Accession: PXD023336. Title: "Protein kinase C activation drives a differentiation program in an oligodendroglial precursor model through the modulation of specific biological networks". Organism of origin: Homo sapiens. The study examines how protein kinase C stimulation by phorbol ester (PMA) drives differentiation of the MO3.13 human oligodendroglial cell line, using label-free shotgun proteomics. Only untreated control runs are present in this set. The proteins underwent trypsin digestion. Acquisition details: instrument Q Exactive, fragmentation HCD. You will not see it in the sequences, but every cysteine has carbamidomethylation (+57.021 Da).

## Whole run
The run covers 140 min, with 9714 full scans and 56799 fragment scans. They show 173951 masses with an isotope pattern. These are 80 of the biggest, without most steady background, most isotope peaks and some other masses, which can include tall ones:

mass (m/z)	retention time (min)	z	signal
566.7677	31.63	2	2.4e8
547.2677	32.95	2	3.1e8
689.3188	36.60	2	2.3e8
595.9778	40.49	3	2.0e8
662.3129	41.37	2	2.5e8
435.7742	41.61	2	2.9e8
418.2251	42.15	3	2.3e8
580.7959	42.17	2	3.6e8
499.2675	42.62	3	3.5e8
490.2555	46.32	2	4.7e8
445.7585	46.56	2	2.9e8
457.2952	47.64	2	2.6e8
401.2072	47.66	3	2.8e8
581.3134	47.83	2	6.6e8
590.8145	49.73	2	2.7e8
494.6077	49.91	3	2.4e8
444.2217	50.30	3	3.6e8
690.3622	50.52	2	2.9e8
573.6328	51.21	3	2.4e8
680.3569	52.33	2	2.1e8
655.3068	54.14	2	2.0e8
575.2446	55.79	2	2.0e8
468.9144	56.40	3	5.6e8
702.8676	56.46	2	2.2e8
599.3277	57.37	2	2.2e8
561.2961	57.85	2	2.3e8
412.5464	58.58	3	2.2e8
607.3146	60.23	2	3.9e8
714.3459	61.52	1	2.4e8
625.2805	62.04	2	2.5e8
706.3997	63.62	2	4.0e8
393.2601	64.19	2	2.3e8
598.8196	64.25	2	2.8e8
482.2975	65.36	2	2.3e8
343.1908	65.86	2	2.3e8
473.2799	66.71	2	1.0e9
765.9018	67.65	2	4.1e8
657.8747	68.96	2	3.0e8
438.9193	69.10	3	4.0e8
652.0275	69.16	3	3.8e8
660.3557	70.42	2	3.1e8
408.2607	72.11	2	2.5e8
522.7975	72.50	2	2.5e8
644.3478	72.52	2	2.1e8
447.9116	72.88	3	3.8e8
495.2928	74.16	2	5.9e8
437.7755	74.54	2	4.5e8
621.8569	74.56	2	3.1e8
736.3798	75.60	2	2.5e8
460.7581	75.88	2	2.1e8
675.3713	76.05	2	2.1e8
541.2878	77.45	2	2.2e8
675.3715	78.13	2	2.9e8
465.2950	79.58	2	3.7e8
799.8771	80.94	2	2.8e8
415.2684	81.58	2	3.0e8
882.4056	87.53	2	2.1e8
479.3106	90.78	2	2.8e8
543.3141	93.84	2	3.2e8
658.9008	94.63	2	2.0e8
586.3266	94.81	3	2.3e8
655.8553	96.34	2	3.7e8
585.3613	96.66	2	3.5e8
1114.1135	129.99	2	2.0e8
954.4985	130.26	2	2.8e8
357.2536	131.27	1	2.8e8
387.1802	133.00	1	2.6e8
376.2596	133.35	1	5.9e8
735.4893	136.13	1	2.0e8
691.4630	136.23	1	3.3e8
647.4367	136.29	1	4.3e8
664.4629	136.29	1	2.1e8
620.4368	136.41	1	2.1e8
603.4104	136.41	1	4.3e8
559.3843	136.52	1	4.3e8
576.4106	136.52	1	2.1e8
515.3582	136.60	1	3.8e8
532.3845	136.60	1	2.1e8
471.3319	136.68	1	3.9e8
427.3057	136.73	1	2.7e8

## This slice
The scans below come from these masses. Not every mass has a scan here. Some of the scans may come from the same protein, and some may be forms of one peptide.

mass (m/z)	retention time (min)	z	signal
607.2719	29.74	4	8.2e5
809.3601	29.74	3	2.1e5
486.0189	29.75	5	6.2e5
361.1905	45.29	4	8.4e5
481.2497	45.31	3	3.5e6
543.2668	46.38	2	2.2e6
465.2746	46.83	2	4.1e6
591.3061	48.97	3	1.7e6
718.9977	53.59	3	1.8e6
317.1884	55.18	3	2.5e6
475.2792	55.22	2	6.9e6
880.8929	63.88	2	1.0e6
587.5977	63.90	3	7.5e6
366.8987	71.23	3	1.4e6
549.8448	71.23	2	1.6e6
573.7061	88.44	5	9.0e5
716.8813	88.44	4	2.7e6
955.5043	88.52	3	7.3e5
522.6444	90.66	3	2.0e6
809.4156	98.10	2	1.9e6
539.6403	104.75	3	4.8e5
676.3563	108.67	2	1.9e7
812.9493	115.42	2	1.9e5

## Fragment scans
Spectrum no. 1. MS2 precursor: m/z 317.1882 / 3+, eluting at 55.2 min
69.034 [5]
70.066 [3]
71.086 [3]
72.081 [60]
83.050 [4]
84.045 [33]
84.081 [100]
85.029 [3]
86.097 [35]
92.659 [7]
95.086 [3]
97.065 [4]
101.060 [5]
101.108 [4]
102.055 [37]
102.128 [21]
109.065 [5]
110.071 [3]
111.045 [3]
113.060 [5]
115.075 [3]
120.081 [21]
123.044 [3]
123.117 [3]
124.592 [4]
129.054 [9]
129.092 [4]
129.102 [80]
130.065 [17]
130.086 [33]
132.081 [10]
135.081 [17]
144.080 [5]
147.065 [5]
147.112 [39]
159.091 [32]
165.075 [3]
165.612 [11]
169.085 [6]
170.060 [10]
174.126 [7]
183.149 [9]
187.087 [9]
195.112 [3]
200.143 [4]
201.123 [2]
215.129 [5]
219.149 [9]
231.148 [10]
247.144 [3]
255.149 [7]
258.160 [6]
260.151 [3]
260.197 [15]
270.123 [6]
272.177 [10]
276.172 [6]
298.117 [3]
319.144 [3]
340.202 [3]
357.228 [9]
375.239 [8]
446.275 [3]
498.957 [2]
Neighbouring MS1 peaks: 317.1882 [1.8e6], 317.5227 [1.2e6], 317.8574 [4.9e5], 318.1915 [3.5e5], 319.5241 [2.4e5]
Identified fragments: 84.081 [imm. K-NH3], 129.102 [y1-H2O], 72.081 [imm. V], 147.112 [y1], 102.055 [imm. E], 86.097 [imm. L/I], 84.045 [imm. E-H2O], 130.086 [y1-NH3], 159.091 [imm. W], 120.081 [imm. F], 260.197 [y2], 357.228 [b3-H2O], 375.239 [b3], 258.160 [b2-H2O], 276.172 [b2], 215.129 [y3-NH3 2+], 101.108 [a1], 446.275 [y3]
Sequence: KFVEWLK
Reliability: 95%

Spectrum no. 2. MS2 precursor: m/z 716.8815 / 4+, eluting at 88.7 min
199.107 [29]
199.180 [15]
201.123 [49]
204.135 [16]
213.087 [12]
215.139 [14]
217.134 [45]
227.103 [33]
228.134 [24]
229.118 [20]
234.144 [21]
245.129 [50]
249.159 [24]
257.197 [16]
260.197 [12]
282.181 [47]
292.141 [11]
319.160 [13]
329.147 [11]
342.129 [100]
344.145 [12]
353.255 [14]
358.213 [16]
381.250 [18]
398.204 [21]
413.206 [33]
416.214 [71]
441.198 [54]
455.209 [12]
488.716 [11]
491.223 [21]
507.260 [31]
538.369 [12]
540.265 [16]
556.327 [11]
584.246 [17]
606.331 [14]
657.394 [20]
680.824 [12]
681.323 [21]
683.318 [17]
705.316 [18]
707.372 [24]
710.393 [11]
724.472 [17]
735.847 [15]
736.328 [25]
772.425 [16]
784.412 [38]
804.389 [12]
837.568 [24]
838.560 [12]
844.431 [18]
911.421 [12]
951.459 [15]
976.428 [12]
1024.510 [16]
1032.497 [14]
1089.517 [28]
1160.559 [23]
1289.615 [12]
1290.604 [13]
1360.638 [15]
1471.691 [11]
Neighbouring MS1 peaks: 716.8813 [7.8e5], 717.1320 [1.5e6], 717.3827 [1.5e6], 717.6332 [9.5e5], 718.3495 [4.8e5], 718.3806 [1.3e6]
Identified fragments: 342.129 [internal-PED], 441.198 [internal-PEDV], 245.129 [y4-H2O 2+], 282.181 [internal-PAL], 507.260 [y4], 1089.517 [y10], 736.328 [y14-NH3 2+], 837.568 [b8], 707.372 [y6], 1160.559 [y11], 234.144 [y2], 844.431 [y7], 381.250 [internal-PALV], 724.472 [b7], 257.197 [b2], 540.265 [internal-PEDVV], 1360.638 [y13], 735.847 [y14-H2O 2+], 1032.497 [y9], 606.331 [y5], 538.369 [b5], 1289.615 [y12], 344.145 [internal-EDV], 680.824 [y13 2+], 1471.691 [y14-NH3], 329.147 [internal-QAE]
Sequence: KKPALVSIPEDVVQAEAGGMHTVCLSK
Reliability: 99%

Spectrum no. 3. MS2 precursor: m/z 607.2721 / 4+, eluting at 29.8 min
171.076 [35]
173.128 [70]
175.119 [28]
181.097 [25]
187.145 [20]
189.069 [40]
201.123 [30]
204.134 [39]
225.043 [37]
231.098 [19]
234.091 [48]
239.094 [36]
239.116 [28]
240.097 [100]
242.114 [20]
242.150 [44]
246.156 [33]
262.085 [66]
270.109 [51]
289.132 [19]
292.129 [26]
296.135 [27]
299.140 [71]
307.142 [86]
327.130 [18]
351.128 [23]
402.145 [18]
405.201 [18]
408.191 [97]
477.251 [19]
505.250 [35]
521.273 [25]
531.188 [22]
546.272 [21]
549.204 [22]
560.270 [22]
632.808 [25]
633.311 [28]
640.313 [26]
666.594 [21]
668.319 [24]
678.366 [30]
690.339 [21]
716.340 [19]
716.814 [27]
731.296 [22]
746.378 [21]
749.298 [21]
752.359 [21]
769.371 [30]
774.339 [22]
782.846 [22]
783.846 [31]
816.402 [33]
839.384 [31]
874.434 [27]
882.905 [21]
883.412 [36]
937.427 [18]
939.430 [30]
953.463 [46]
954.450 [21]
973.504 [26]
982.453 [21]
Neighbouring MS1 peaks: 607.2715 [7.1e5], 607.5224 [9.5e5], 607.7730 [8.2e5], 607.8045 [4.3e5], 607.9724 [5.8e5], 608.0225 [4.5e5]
Identified fragments: 408.191 [y3], 307.142 [y2], 262.085 [b2], 234.091 [a2], 953.463 [y8], 883.412 [y15 2+ iso1], 816.402 [y7], 839.384 [y14 2+], 939.430 [y16 2+], 296.135 [internal-HGT], 716.814 [y12-NH3 2+], 640.313 [y5-H2O], 521.273 [y4], 782.846 [y13 2+], 731.296 [b7-H2O], 531.188 [b5-H2O], 549.204 [b5], 774.339 [y13-NH3 2+], 882.905 [y15 2+], 289.132 [y2-H2O], 402.145 [b4-H2O]
Sequence: CTGTELSLDQCAHHGTHITCK
Reliability: 99%

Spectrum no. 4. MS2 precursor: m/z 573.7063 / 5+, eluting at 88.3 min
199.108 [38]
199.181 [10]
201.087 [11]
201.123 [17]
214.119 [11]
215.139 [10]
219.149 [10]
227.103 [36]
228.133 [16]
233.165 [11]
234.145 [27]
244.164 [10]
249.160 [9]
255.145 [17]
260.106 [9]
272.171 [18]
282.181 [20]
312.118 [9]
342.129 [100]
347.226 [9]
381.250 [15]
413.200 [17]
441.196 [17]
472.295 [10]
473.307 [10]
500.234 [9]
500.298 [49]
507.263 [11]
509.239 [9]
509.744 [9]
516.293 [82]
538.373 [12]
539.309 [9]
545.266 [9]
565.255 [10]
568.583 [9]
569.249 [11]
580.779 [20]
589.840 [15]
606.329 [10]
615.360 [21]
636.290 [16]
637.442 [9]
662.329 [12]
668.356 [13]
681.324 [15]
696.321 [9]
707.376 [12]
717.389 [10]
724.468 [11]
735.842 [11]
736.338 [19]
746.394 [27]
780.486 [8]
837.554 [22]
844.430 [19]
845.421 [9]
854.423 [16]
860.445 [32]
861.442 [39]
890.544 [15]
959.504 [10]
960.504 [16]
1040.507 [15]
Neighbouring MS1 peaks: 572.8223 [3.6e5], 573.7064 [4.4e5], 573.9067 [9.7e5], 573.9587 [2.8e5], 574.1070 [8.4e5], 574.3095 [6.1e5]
Same neutral mass as scan 2, in a different charge state and at about the same time. Shared peaks include that scan's b5, b7, b8, y2, y4, y5, y6 and y7.
Identified fragments: 342.129 [internal-PED], 234.145 [y2], 837.554 [b8], 282.181 [internal-PAL], 580.779 [y11 2+], 736.338 [y14-NH3 2+], 844.430 [y7], 441.196 [internal-PEDV], 636.290 [y12-H2O 2+], 381.250 [internal-PALV], 589.840 [b11 2+], 707.376 [y6], 538.373 [b5], 735.842 [y14-H2O 2+], 507.263 [y4], 724.468 [b7], 606.329 [y5], 347.226 [y3], 545.266 [y10 2+], 637.442 [b6]
Sequence: KKPALVSIPEDVVQAEAGGMHTVCLSK
Reliability: 99%

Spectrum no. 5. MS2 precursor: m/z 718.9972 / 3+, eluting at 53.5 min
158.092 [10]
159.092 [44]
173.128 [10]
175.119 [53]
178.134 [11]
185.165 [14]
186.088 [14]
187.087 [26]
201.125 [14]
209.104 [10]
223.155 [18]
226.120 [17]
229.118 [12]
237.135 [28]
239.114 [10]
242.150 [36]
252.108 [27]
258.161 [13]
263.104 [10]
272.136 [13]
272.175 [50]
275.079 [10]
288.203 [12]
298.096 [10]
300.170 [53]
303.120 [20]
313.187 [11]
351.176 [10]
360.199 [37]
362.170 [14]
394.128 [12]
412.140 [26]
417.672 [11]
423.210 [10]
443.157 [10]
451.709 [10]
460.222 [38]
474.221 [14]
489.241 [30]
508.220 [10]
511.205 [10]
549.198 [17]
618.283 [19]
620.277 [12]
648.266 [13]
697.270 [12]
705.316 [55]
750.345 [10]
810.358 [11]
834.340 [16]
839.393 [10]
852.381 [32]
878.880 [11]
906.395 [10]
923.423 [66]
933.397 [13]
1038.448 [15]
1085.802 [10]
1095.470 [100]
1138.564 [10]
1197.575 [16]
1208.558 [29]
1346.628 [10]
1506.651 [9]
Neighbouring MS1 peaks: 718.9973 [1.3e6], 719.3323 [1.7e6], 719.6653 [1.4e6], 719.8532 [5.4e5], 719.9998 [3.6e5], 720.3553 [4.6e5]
Identified fragments: 1095.470 [y10], 923.423 [y8], 705.316 [y6], 175.119 [y1], 300.170 [b2], 272.175 [a2], 159.092 [imm. W], 360.199 [y3], 852.381 [y7], 489.241 [y4], 1208.558 [y11], 237.135 [internal-VH], 252.108 [internal-HN], 412.140 [internal-HNC], 618.283 [y5], 549.198 [internal-HNCH], 1038.448 [y9], 186.088 [internal-AN], 474.221 [b7 2+], 272.136 [y2-NH3], 878.880 [y15 2+], 511.205 [internal-VHNC], 158.092 [y1-NH3], 351.176 [internal-VHN], 423.210 [internal-WVH], 275.079 [internal-NC], 298.096 [internal-CH], 906.395 [y8-NH3]
Sequence: IWVHNCHIGDAFSEEANR
Reliability: 99%

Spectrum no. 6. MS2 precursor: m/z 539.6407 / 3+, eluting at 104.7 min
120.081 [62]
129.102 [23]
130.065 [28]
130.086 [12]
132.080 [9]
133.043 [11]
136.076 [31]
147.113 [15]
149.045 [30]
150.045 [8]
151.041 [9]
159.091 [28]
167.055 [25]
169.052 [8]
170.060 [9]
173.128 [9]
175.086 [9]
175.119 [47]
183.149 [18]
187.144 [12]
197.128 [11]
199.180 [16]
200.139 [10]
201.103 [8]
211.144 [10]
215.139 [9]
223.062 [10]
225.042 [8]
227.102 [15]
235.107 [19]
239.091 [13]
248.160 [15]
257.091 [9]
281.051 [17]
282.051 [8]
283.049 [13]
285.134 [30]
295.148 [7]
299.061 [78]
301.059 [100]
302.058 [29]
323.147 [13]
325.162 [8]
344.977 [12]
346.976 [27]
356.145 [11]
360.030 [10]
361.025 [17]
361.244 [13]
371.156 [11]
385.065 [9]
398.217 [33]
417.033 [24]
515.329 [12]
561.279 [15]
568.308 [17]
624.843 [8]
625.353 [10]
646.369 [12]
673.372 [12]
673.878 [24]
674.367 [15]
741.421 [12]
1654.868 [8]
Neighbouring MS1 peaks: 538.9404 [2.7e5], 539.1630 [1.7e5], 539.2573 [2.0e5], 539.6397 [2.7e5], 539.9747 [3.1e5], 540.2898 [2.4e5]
Identified fragments: 120.081 [imm. F], 398.217 [b3], 136.076 [imm. Y], 285.134 [b2], 129.102 [y1-H2O], 561.279 [b4], 248.160 [y2], 674.367 [b5], 147.113 [y1], 361.244 [y3], 130.086 [y1-NH3], 646.369 [a5], 371.156 [internal-PSDA]
Sequence: FHLYLVPSDALLTK
Reliability: 99%

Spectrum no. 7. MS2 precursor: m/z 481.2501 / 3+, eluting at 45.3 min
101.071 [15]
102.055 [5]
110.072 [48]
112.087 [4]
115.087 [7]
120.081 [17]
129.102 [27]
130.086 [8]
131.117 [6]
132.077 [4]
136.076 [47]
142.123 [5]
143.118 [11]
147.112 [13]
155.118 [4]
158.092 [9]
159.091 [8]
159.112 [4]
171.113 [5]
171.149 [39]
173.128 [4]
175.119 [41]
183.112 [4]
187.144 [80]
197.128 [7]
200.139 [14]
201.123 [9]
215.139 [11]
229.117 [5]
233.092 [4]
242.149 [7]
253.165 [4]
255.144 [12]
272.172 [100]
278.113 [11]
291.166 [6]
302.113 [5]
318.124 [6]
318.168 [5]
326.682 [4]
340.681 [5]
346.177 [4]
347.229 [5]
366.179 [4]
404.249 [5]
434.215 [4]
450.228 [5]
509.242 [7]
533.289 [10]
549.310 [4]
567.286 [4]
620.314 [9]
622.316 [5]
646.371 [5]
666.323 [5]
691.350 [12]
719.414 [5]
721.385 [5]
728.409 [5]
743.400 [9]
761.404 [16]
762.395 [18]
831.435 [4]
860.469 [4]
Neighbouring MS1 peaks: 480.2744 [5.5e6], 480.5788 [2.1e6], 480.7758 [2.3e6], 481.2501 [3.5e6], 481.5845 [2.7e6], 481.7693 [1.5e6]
Identified fragments: 110.072 [imm. H], 175.119 [y1], 762.395 [y7], 691.350 [y6], 533.289 [y4], 158.092 [b2 2+], 620.314 [y5], 159.091 [imm. W], 318.124 [y2-NH3], 340.681 [b5 2+], 450.228 [y8 2+], 112.087 [imm. R-NH3], 434.215 [y3], 346.177 [y6 2+]
Sequence: KWDLHAASVVCR
Reliability: 99%

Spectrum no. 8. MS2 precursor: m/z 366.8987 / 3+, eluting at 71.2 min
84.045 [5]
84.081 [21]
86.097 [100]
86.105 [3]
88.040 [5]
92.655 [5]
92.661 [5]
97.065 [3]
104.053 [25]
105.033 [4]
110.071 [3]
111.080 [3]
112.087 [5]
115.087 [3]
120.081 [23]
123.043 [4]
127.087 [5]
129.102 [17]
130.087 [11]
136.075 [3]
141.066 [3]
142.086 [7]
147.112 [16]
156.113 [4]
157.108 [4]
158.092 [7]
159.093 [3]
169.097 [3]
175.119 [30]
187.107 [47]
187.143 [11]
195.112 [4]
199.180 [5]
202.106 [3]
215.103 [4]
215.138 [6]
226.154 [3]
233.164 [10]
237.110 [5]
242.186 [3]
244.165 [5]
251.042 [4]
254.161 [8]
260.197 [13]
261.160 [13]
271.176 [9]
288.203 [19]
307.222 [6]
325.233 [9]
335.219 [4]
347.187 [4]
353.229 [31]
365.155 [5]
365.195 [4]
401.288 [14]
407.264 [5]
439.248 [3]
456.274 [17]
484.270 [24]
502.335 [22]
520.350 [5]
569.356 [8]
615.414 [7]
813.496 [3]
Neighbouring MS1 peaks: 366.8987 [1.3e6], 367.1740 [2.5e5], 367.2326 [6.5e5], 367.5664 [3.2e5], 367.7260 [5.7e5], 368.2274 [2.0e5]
Identified fragments: 86.097 [imm. L/I], 353.229 [b3], 175.119 [y1], 104.053 [imm. M], 484.270 [b4], 502.335 [y4], 288.203 [y2], 456.274 [a4], 401.288 [y3], 187.143 [internal-LT-CO], 271.176 [y2-NH3], 325.233 [a3], 254.161 [b2], 615.414 [y5], 158.092 [y1-NH3], 215.138 [internal-LT], 112.087 [imm. R-NH3], 335.219 [b3-H2O], 157.108 [y1-H2O]
Sequence: RPVMLTLLR
Reliability: 99%

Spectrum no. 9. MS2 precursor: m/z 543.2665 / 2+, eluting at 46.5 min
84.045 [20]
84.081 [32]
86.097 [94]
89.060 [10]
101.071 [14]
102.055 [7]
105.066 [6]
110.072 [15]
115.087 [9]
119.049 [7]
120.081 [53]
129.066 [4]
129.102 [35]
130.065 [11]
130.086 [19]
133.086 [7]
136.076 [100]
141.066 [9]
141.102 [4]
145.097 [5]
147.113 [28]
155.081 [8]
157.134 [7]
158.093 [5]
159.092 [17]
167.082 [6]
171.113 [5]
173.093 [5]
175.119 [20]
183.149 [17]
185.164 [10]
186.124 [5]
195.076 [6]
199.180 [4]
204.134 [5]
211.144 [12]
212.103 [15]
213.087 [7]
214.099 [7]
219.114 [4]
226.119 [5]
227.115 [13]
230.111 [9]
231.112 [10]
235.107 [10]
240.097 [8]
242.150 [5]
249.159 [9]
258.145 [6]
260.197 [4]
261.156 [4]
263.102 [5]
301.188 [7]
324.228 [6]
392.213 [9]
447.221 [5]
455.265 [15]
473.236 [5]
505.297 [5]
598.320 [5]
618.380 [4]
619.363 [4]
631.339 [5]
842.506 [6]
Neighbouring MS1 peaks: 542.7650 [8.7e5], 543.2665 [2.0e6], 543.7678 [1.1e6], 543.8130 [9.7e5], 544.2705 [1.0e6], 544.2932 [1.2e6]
Identified fragments: 136.076 [imm. Y], 86.097 [imm. L/I], 120.081 [imm. F], 129.102 [y1-H2O], 84.081 [imm. K-NH3], 147.113 [y1], 84.045 [imm. E-H2O], 130.086 [y1-NH3], 102.055 [imm. E], 258.145 [y2-H2O], 242.150 [internal-ALG], 447.221 [y4], 631.339 [y6]
Sequence: SGYFALGNEK
Reliability: 90%

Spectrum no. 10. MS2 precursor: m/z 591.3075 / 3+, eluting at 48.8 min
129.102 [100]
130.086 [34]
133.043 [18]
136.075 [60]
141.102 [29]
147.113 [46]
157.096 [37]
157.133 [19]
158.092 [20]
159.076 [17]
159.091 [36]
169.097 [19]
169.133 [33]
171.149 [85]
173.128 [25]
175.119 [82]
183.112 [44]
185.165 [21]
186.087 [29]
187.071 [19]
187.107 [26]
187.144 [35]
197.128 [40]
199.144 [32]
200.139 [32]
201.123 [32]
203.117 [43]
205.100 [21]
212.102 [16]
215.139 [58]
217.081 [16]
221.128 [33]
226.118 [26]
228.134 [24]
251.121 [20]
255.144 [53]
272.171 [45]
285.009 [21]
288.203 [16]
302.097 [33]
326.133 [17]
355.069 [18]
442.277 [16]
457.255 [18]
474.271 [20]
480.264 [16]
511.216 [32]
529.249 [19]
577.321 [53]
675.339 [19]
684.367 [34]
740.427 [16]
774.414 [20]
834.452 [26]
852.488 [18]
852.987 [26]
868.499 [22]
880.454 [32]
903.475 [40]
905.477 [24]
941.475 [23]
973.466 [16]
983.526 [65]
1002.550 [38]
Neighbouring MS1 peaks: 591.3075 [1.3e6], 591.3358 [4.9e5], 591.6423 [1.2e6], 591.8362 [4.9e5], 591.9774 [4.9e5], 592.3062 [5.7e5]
Identified fragments: 175.119 [y1], 255.144 [y2-NH3], 577.321 [y5], 272.171 [y2], 1002.550 [y10], 302.097 [internal-DAD], 200.139 [a2], 511.216 [b5-H2O], 226.118 [internal-PAG], 834.452 [y8], 228.134 [b2], 158.092 [y1-NH3], 326.133 [b3-NH3], 480.264 [y4]
Sequence: QVDADLQPAGSLPHAPR
Reliability: 90%

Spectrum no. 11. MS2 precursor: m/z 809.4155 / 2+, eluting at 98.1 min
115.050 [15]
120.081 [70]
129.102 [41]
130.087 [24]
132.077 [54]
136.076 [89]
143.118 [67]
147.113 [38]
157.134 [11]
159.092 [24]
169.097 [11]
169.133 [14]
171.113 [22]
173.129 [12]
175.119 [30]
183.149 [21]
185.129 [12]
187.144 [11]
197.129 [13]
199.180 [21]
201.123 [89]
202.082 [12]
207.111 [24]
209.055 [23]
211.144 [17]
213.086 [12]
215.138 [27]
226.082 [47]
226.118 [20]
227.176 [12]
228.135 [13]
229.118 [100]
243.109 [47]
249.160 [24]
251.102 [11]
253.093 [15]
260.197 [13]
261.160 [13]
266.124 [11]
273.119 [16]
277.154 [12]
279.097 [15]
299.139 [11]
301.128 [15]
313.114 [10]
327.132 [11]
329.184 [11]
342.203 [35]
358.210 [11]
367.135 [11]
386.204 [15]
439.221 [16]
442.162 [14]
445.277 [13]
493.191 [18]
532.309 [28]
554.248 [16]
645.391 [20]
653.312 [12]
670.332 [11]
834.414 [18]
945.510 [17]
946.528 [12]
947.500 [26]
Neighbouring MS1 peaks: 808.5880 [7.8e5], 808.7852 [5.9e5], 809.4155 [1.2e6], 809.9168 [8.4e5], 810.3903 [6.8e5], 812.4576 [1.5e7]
Identified fragments: 226.082 [b2-NH3], 243.109 [b2], 129.102 [y1-H2O], 147.113 [y1], 532.309 [y5], 130.087 [y1-NH3], 159.092 [imm. W], 645.391 [y6], 945.510 [y8], 260.197 [y2], 445.277 [y4], 313.114 [b3-NH3]
Sequence: NQSETLNWLSNAIK
Reliability: 99%
Apparently also in the isolation window: DLLIAYYDVDYEK/2 at m/z 810.40, with 229.118 [b2], 342.203 [b3], 439.221 [y3], 554.248 [y4], 653.312 [y5]

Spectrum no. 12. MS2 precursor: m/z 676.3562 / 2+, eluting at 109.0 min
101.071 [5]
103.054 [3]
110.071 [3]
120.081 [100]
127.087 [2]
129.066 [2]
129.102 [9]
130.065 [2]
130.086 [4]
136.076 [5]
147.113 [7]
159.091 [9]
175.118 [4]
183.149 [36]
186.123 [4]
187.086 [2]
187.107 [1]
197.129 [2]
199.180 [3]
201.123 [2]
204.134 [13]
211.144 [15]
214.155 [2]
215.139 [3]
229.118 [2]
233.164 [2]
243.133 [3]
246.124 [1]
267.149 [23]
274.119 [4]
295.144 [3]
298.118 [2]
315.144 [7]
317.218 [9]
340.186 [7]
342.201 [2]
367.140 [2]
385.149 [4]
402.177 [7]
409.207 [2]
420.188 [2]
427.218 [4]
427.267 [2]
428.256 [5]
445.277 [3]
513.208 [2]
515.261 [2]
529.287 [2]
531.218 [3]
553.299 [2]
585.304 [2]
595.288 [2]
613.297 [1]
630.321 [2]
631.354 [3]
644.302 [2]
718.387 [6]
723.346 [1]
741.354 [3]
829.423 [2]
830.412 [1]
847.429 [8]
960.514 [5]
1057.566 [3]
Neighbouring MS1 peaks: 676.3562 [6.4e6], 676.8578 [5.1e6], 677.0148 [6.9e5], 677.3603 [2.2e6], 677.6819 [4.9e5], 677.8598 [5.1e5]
Identified fragments: 120.081 [imm. F], 183.149 [internal-PL-CO], 267.149 [a2], 211.144 [internal-PL], 204.134 [y2], 317.218 [y3], 159.091 [imm. W], 129.102 [y1-H2O], 847.429 [y7], 340.186 [internal-PLE], 315.144 [internal-WQ], 402.177 [internal-SWQ], 147.113 [y1], 718.387 [y6], 960.514 [y8], 101.071 [imm. Q], 427.218 [internal-PLES], 274.119 [internal-SW], 130.086 [y1-NH3], 186.123 [y2-H2O], 741.354 [internal-PLESWQ], 631.354 [y5], 295.144 [b2], 243.133 [internal-LE], 1057.566 [y9], 445.277 [y4], 531.218 [internal-ESWQ], 215.139 [internal-LE-CO], 829.423 [y7-H2O], 515.261 [internal-SWQI], 529.287 [y9 2+], 427.267 [y4-H2O], 613.297 [internal-PLESW], 246.124 [internal-SW-CO], 187.107 [y2-NH3]
Sequence: FFPLESWQIGK
Reliability: 99%

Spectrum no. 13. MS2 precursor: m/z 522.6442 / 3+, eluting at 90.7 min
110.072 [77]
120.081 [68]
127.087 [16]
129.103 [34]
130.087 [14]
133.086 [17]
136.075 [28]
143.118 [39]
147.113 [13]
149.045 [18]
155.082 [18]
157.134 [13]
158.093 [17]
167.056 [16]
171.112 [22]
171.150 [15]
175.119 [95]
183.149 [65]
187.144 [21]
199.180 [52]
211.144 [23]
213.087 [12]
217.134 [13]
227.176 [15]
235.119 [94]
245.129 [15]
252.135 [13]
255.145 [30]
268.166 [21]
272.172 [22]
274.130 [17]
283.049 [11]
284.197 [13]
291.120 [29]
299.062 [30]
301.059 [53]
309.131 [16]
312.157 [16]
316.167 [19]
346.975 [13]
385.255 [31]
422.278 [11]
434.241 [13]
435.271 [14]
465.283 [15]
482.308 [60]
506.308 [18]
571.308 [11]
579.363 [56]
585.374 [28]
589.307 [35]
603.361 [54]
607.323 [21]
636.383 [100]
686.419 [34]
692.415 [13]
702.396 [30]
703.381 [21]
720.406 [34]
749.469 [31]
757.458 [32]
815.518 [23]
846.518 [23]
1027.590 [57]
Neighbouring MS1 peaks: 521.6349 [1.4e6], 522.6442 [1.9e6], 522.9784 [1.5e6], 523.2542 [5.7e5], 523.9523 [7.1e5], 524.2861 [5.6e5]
Identified fragments: 636.383 [y6], 175.119 [y1], 235.119 [b2], 110.072 [imm. H], 482.308 [y4], 579.363 [y5], 589.307 [b6-H2O], 720.406 [b7], 385.255 [y3], 749.469 [y7], 702.396 [b7-H2O], 846.518 [y8], 607.323 [b6], 268.166 [internal-PLG], 158.093 [y1-NH3], 465.283 [y4-NH3], 252.135 [internal-GPP]
Sequence: HPTALSLPLGPPPLR
Reliability: 99%
Apparently also in the isolation window: LIGNHPDVLPFALR/3 at m/z 521.30, with 227.176 [b2], 284.197 [b3], 506.308 [y4], 603.361 [y5], 815.518 [y7], 1027.590 [y9]

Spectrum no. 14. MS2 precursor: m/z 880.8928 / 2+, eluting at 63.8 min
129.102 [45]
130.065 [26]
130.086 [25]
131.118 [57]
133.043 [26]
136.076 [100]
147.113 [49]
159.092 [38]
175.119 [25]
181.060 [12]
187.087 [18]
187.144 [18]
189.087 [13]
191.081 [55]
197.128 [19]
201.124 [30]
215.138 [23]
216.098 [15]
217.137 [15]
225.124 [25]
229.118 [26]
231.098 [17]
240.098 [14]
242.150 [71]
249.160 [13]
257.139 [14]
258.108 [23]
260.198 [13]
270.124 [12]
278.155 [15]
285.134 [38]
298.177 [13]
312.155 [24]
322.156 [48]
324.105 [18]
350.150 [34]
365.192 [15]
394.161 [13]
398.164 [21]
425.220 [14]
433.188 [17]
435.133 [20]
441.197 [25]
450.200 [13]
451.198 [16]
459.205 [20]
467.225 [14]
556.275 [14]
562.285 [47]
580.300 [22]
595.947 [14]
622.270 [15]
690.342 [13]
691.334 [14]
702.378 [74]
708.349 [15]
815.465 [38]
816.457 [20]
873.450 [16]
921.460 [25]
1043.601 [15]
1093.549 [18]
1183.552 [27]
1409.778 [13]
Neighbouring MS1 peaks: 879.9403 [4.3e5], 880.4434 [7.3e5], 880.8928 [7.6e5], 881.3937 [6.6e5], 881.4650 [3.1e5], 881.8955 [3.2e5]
Identified fragments: 136.076 [imm. Y], 242.150 [b2], 147.113 [y1], 562.285 [y4], 129.102 [y1-H2O], 133.043 [imm. C(cam)], 130.086 [y1-NH3], 225.124 [b2-NH3], 278.155 [y2], 365.192 [internal-NIH], 425.220 [y3]
Sequence: IQEYCYDNIHFMK
Reliability: 90%

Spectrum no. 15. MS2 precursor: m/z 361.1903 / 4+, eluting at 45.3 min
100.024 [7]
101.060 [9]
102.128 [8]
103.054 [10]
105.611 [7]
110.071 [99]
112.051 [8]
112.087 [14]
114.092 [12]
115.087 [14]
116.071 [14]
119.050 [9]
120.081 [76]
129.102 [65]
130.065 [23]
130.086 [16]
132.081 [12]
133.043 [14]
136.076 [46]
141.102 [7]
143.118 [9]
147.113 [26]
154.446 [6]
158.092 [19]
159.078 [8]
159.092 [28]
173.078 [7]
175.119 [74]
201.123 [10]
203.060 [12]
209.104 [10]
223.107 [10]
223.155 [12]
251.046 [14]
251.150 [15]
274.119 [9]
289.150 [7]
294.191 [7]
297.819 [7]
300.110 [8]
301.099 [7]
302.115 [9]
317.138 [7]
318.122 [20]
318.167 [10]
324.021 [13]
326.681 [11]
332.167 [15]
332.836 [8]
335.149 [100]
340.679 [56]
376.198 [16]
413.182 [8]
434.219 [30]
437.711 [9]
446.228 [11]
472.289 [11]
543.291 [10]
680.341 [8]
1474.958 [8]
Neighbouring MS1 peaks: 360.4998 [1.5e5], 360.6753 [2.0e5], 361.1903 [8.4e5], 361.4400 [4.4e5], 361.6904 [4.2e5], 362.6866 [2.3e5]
The same neutral mass as scan 7, in a different charge state and at about the same time. Recurring here: that scan's b2 2+, b5 2+, y1 and y3.
Identified fragments: 335.149 [y2], 110.071 [imm. H], 175.119 [y1], 340.679 [b5 2+], 434.219 [y3], 159.092 [imm. W], 318.122 [y2-NH3], 158.092 [b2 2+], 376.198 [b6 2+], 251.150 [internal-LH], 332.167 [b5-NH3 2+], 112.087 [imm. R-NH3], 133.043 [imm. C(cam)], 223.155 [internal-LH-CO], 446.228 [b8-H2O 2+], 209.104 [internal-HA], 543.291 [b4], 302.115 [internal-WD], 274.119 [internal-WD-CO], 413.182 [b3-NH3], 317.138 [y2-H2O]
Sequence: KWDLHAASVVCR
Reliability: 99%

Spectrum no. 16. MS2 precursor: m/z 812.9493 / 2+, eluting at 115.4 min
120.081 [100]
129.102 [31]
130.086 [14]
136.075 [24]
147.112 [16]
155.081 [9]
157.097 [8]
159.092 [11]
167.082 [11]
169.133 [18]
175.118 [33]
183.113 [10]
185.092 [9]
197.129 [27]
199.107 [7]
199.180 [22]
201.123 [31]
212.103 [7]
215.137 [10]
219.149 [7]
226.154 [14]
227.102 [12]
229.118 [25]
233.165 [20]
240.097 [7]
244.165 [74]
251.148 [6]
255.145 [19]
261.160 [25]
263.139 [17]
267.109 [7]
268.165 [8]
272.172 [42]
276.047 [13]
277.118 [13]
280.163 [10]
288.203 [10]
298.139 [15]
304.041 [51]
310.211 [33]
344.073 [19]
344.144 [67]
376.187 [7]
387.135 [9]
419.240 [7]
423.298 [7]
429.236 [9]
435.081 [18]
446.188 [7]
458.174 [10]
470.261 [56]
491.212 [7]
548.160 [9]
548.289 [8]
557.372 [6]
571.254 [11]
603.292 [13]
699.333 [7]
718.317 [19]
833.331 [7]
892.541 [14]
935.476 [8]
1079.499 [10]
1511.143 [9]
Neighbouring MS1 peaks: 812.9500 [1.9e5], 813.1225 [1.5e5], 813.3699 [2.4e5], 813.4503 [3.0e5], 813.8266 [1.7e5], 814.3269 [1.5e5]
Identified fragments: 120.081 [imm. F], 244.165 [y2], 344.144 [b3], 470.261 [y4], 310.211 [internal-PVL], 129.102 [y1-H2O], 201.123 [a2], 229.118 [b2], 147.112 [y1], 130.086 [y1-NH3], 226.154 [y2-H2O], 892.541 [y8], 423.298 [internal-PVLI], 376.187 [internal-DIF], 491.212 [internal-DDIF]
Sequence: LDDIFEPVLIPEPK
Reliability: 70%

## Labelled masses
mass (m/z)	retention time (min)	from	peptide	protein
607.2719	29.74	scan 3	CTGTELSLDQCAHHGTHITCK	LOXL3
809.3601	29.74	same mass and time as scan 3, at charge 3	CTGTELSLDQCAHHGTHITCK	LOXL3
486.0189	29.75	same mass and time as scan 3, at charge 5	CTGTELSLDQCAHHGTHITCK	LOXL3
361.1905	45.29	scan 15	KWDLHAASVVCR	LOXL3
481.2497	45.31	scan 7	KWDLHAASVVCR	LOXL3
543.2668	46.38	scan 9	SGYFALGNEK	UTP18
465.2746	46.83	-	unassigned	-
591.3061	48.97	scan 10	QVDADLQPAGSLPHAPR	CHTF18
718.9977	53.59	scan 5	IWVHNCHIGDAFSEEANR	LOXL3
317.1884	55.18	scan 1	KFVEWLK	BZW1
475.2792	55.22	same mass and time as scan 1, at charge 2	KFVEWLK	BZW1
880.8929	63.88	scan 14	IQEYCYDNIHFMK	BZW1
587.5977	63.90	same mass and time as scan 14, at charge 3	IQEYCYDNIHFMK	BZW1
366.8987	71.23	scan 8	RPVMLTLLR	HUWE1
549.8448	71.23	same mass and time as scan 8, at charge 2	RPVMLTLLR	HUWE1
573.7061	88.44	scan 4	KKPALVSIPEDVVQAEAGGMHTVCLSK	RCC1
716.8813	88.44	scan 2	KKPALVSIPEDVVQAEAGGMHTVCLSK	RCC1
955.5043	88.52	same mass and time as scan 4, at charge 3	KKPALVSIPEDVVQAEAGGMHTVCLSK	RCC1
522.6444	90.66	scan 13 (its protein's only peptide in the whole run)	HPTALSLPLGPPPLR	CDH15 (rests on one peptide)
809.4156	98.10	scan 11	NQSETLNWLSNAIK	CKAP5
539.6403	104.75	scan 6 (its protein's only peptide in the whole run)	FHLYLVPSDALLTK	CARD8 (rests on one peptide)
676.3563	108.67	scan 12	FFPLESWQIGK	DDT
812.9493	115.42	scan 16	LDDIFEPVLIPEPK (uncertain)	CKAP5, if the peptide is right

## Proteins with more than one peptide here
- Scans 1 and 14: 2 peptides of eIF5-mimic protein 2 (BZW1, Q7L1Q6). These scans cover residues 345-357 and 399-405 of its 419 residues.
- Scans 3, 5, 7 and 15: 3 peptides of Lysyl oxidase homolog 3 (LOXL3, P58215). These scans cover residues 335-346, 492-512 and 722-739 of its 753 residues.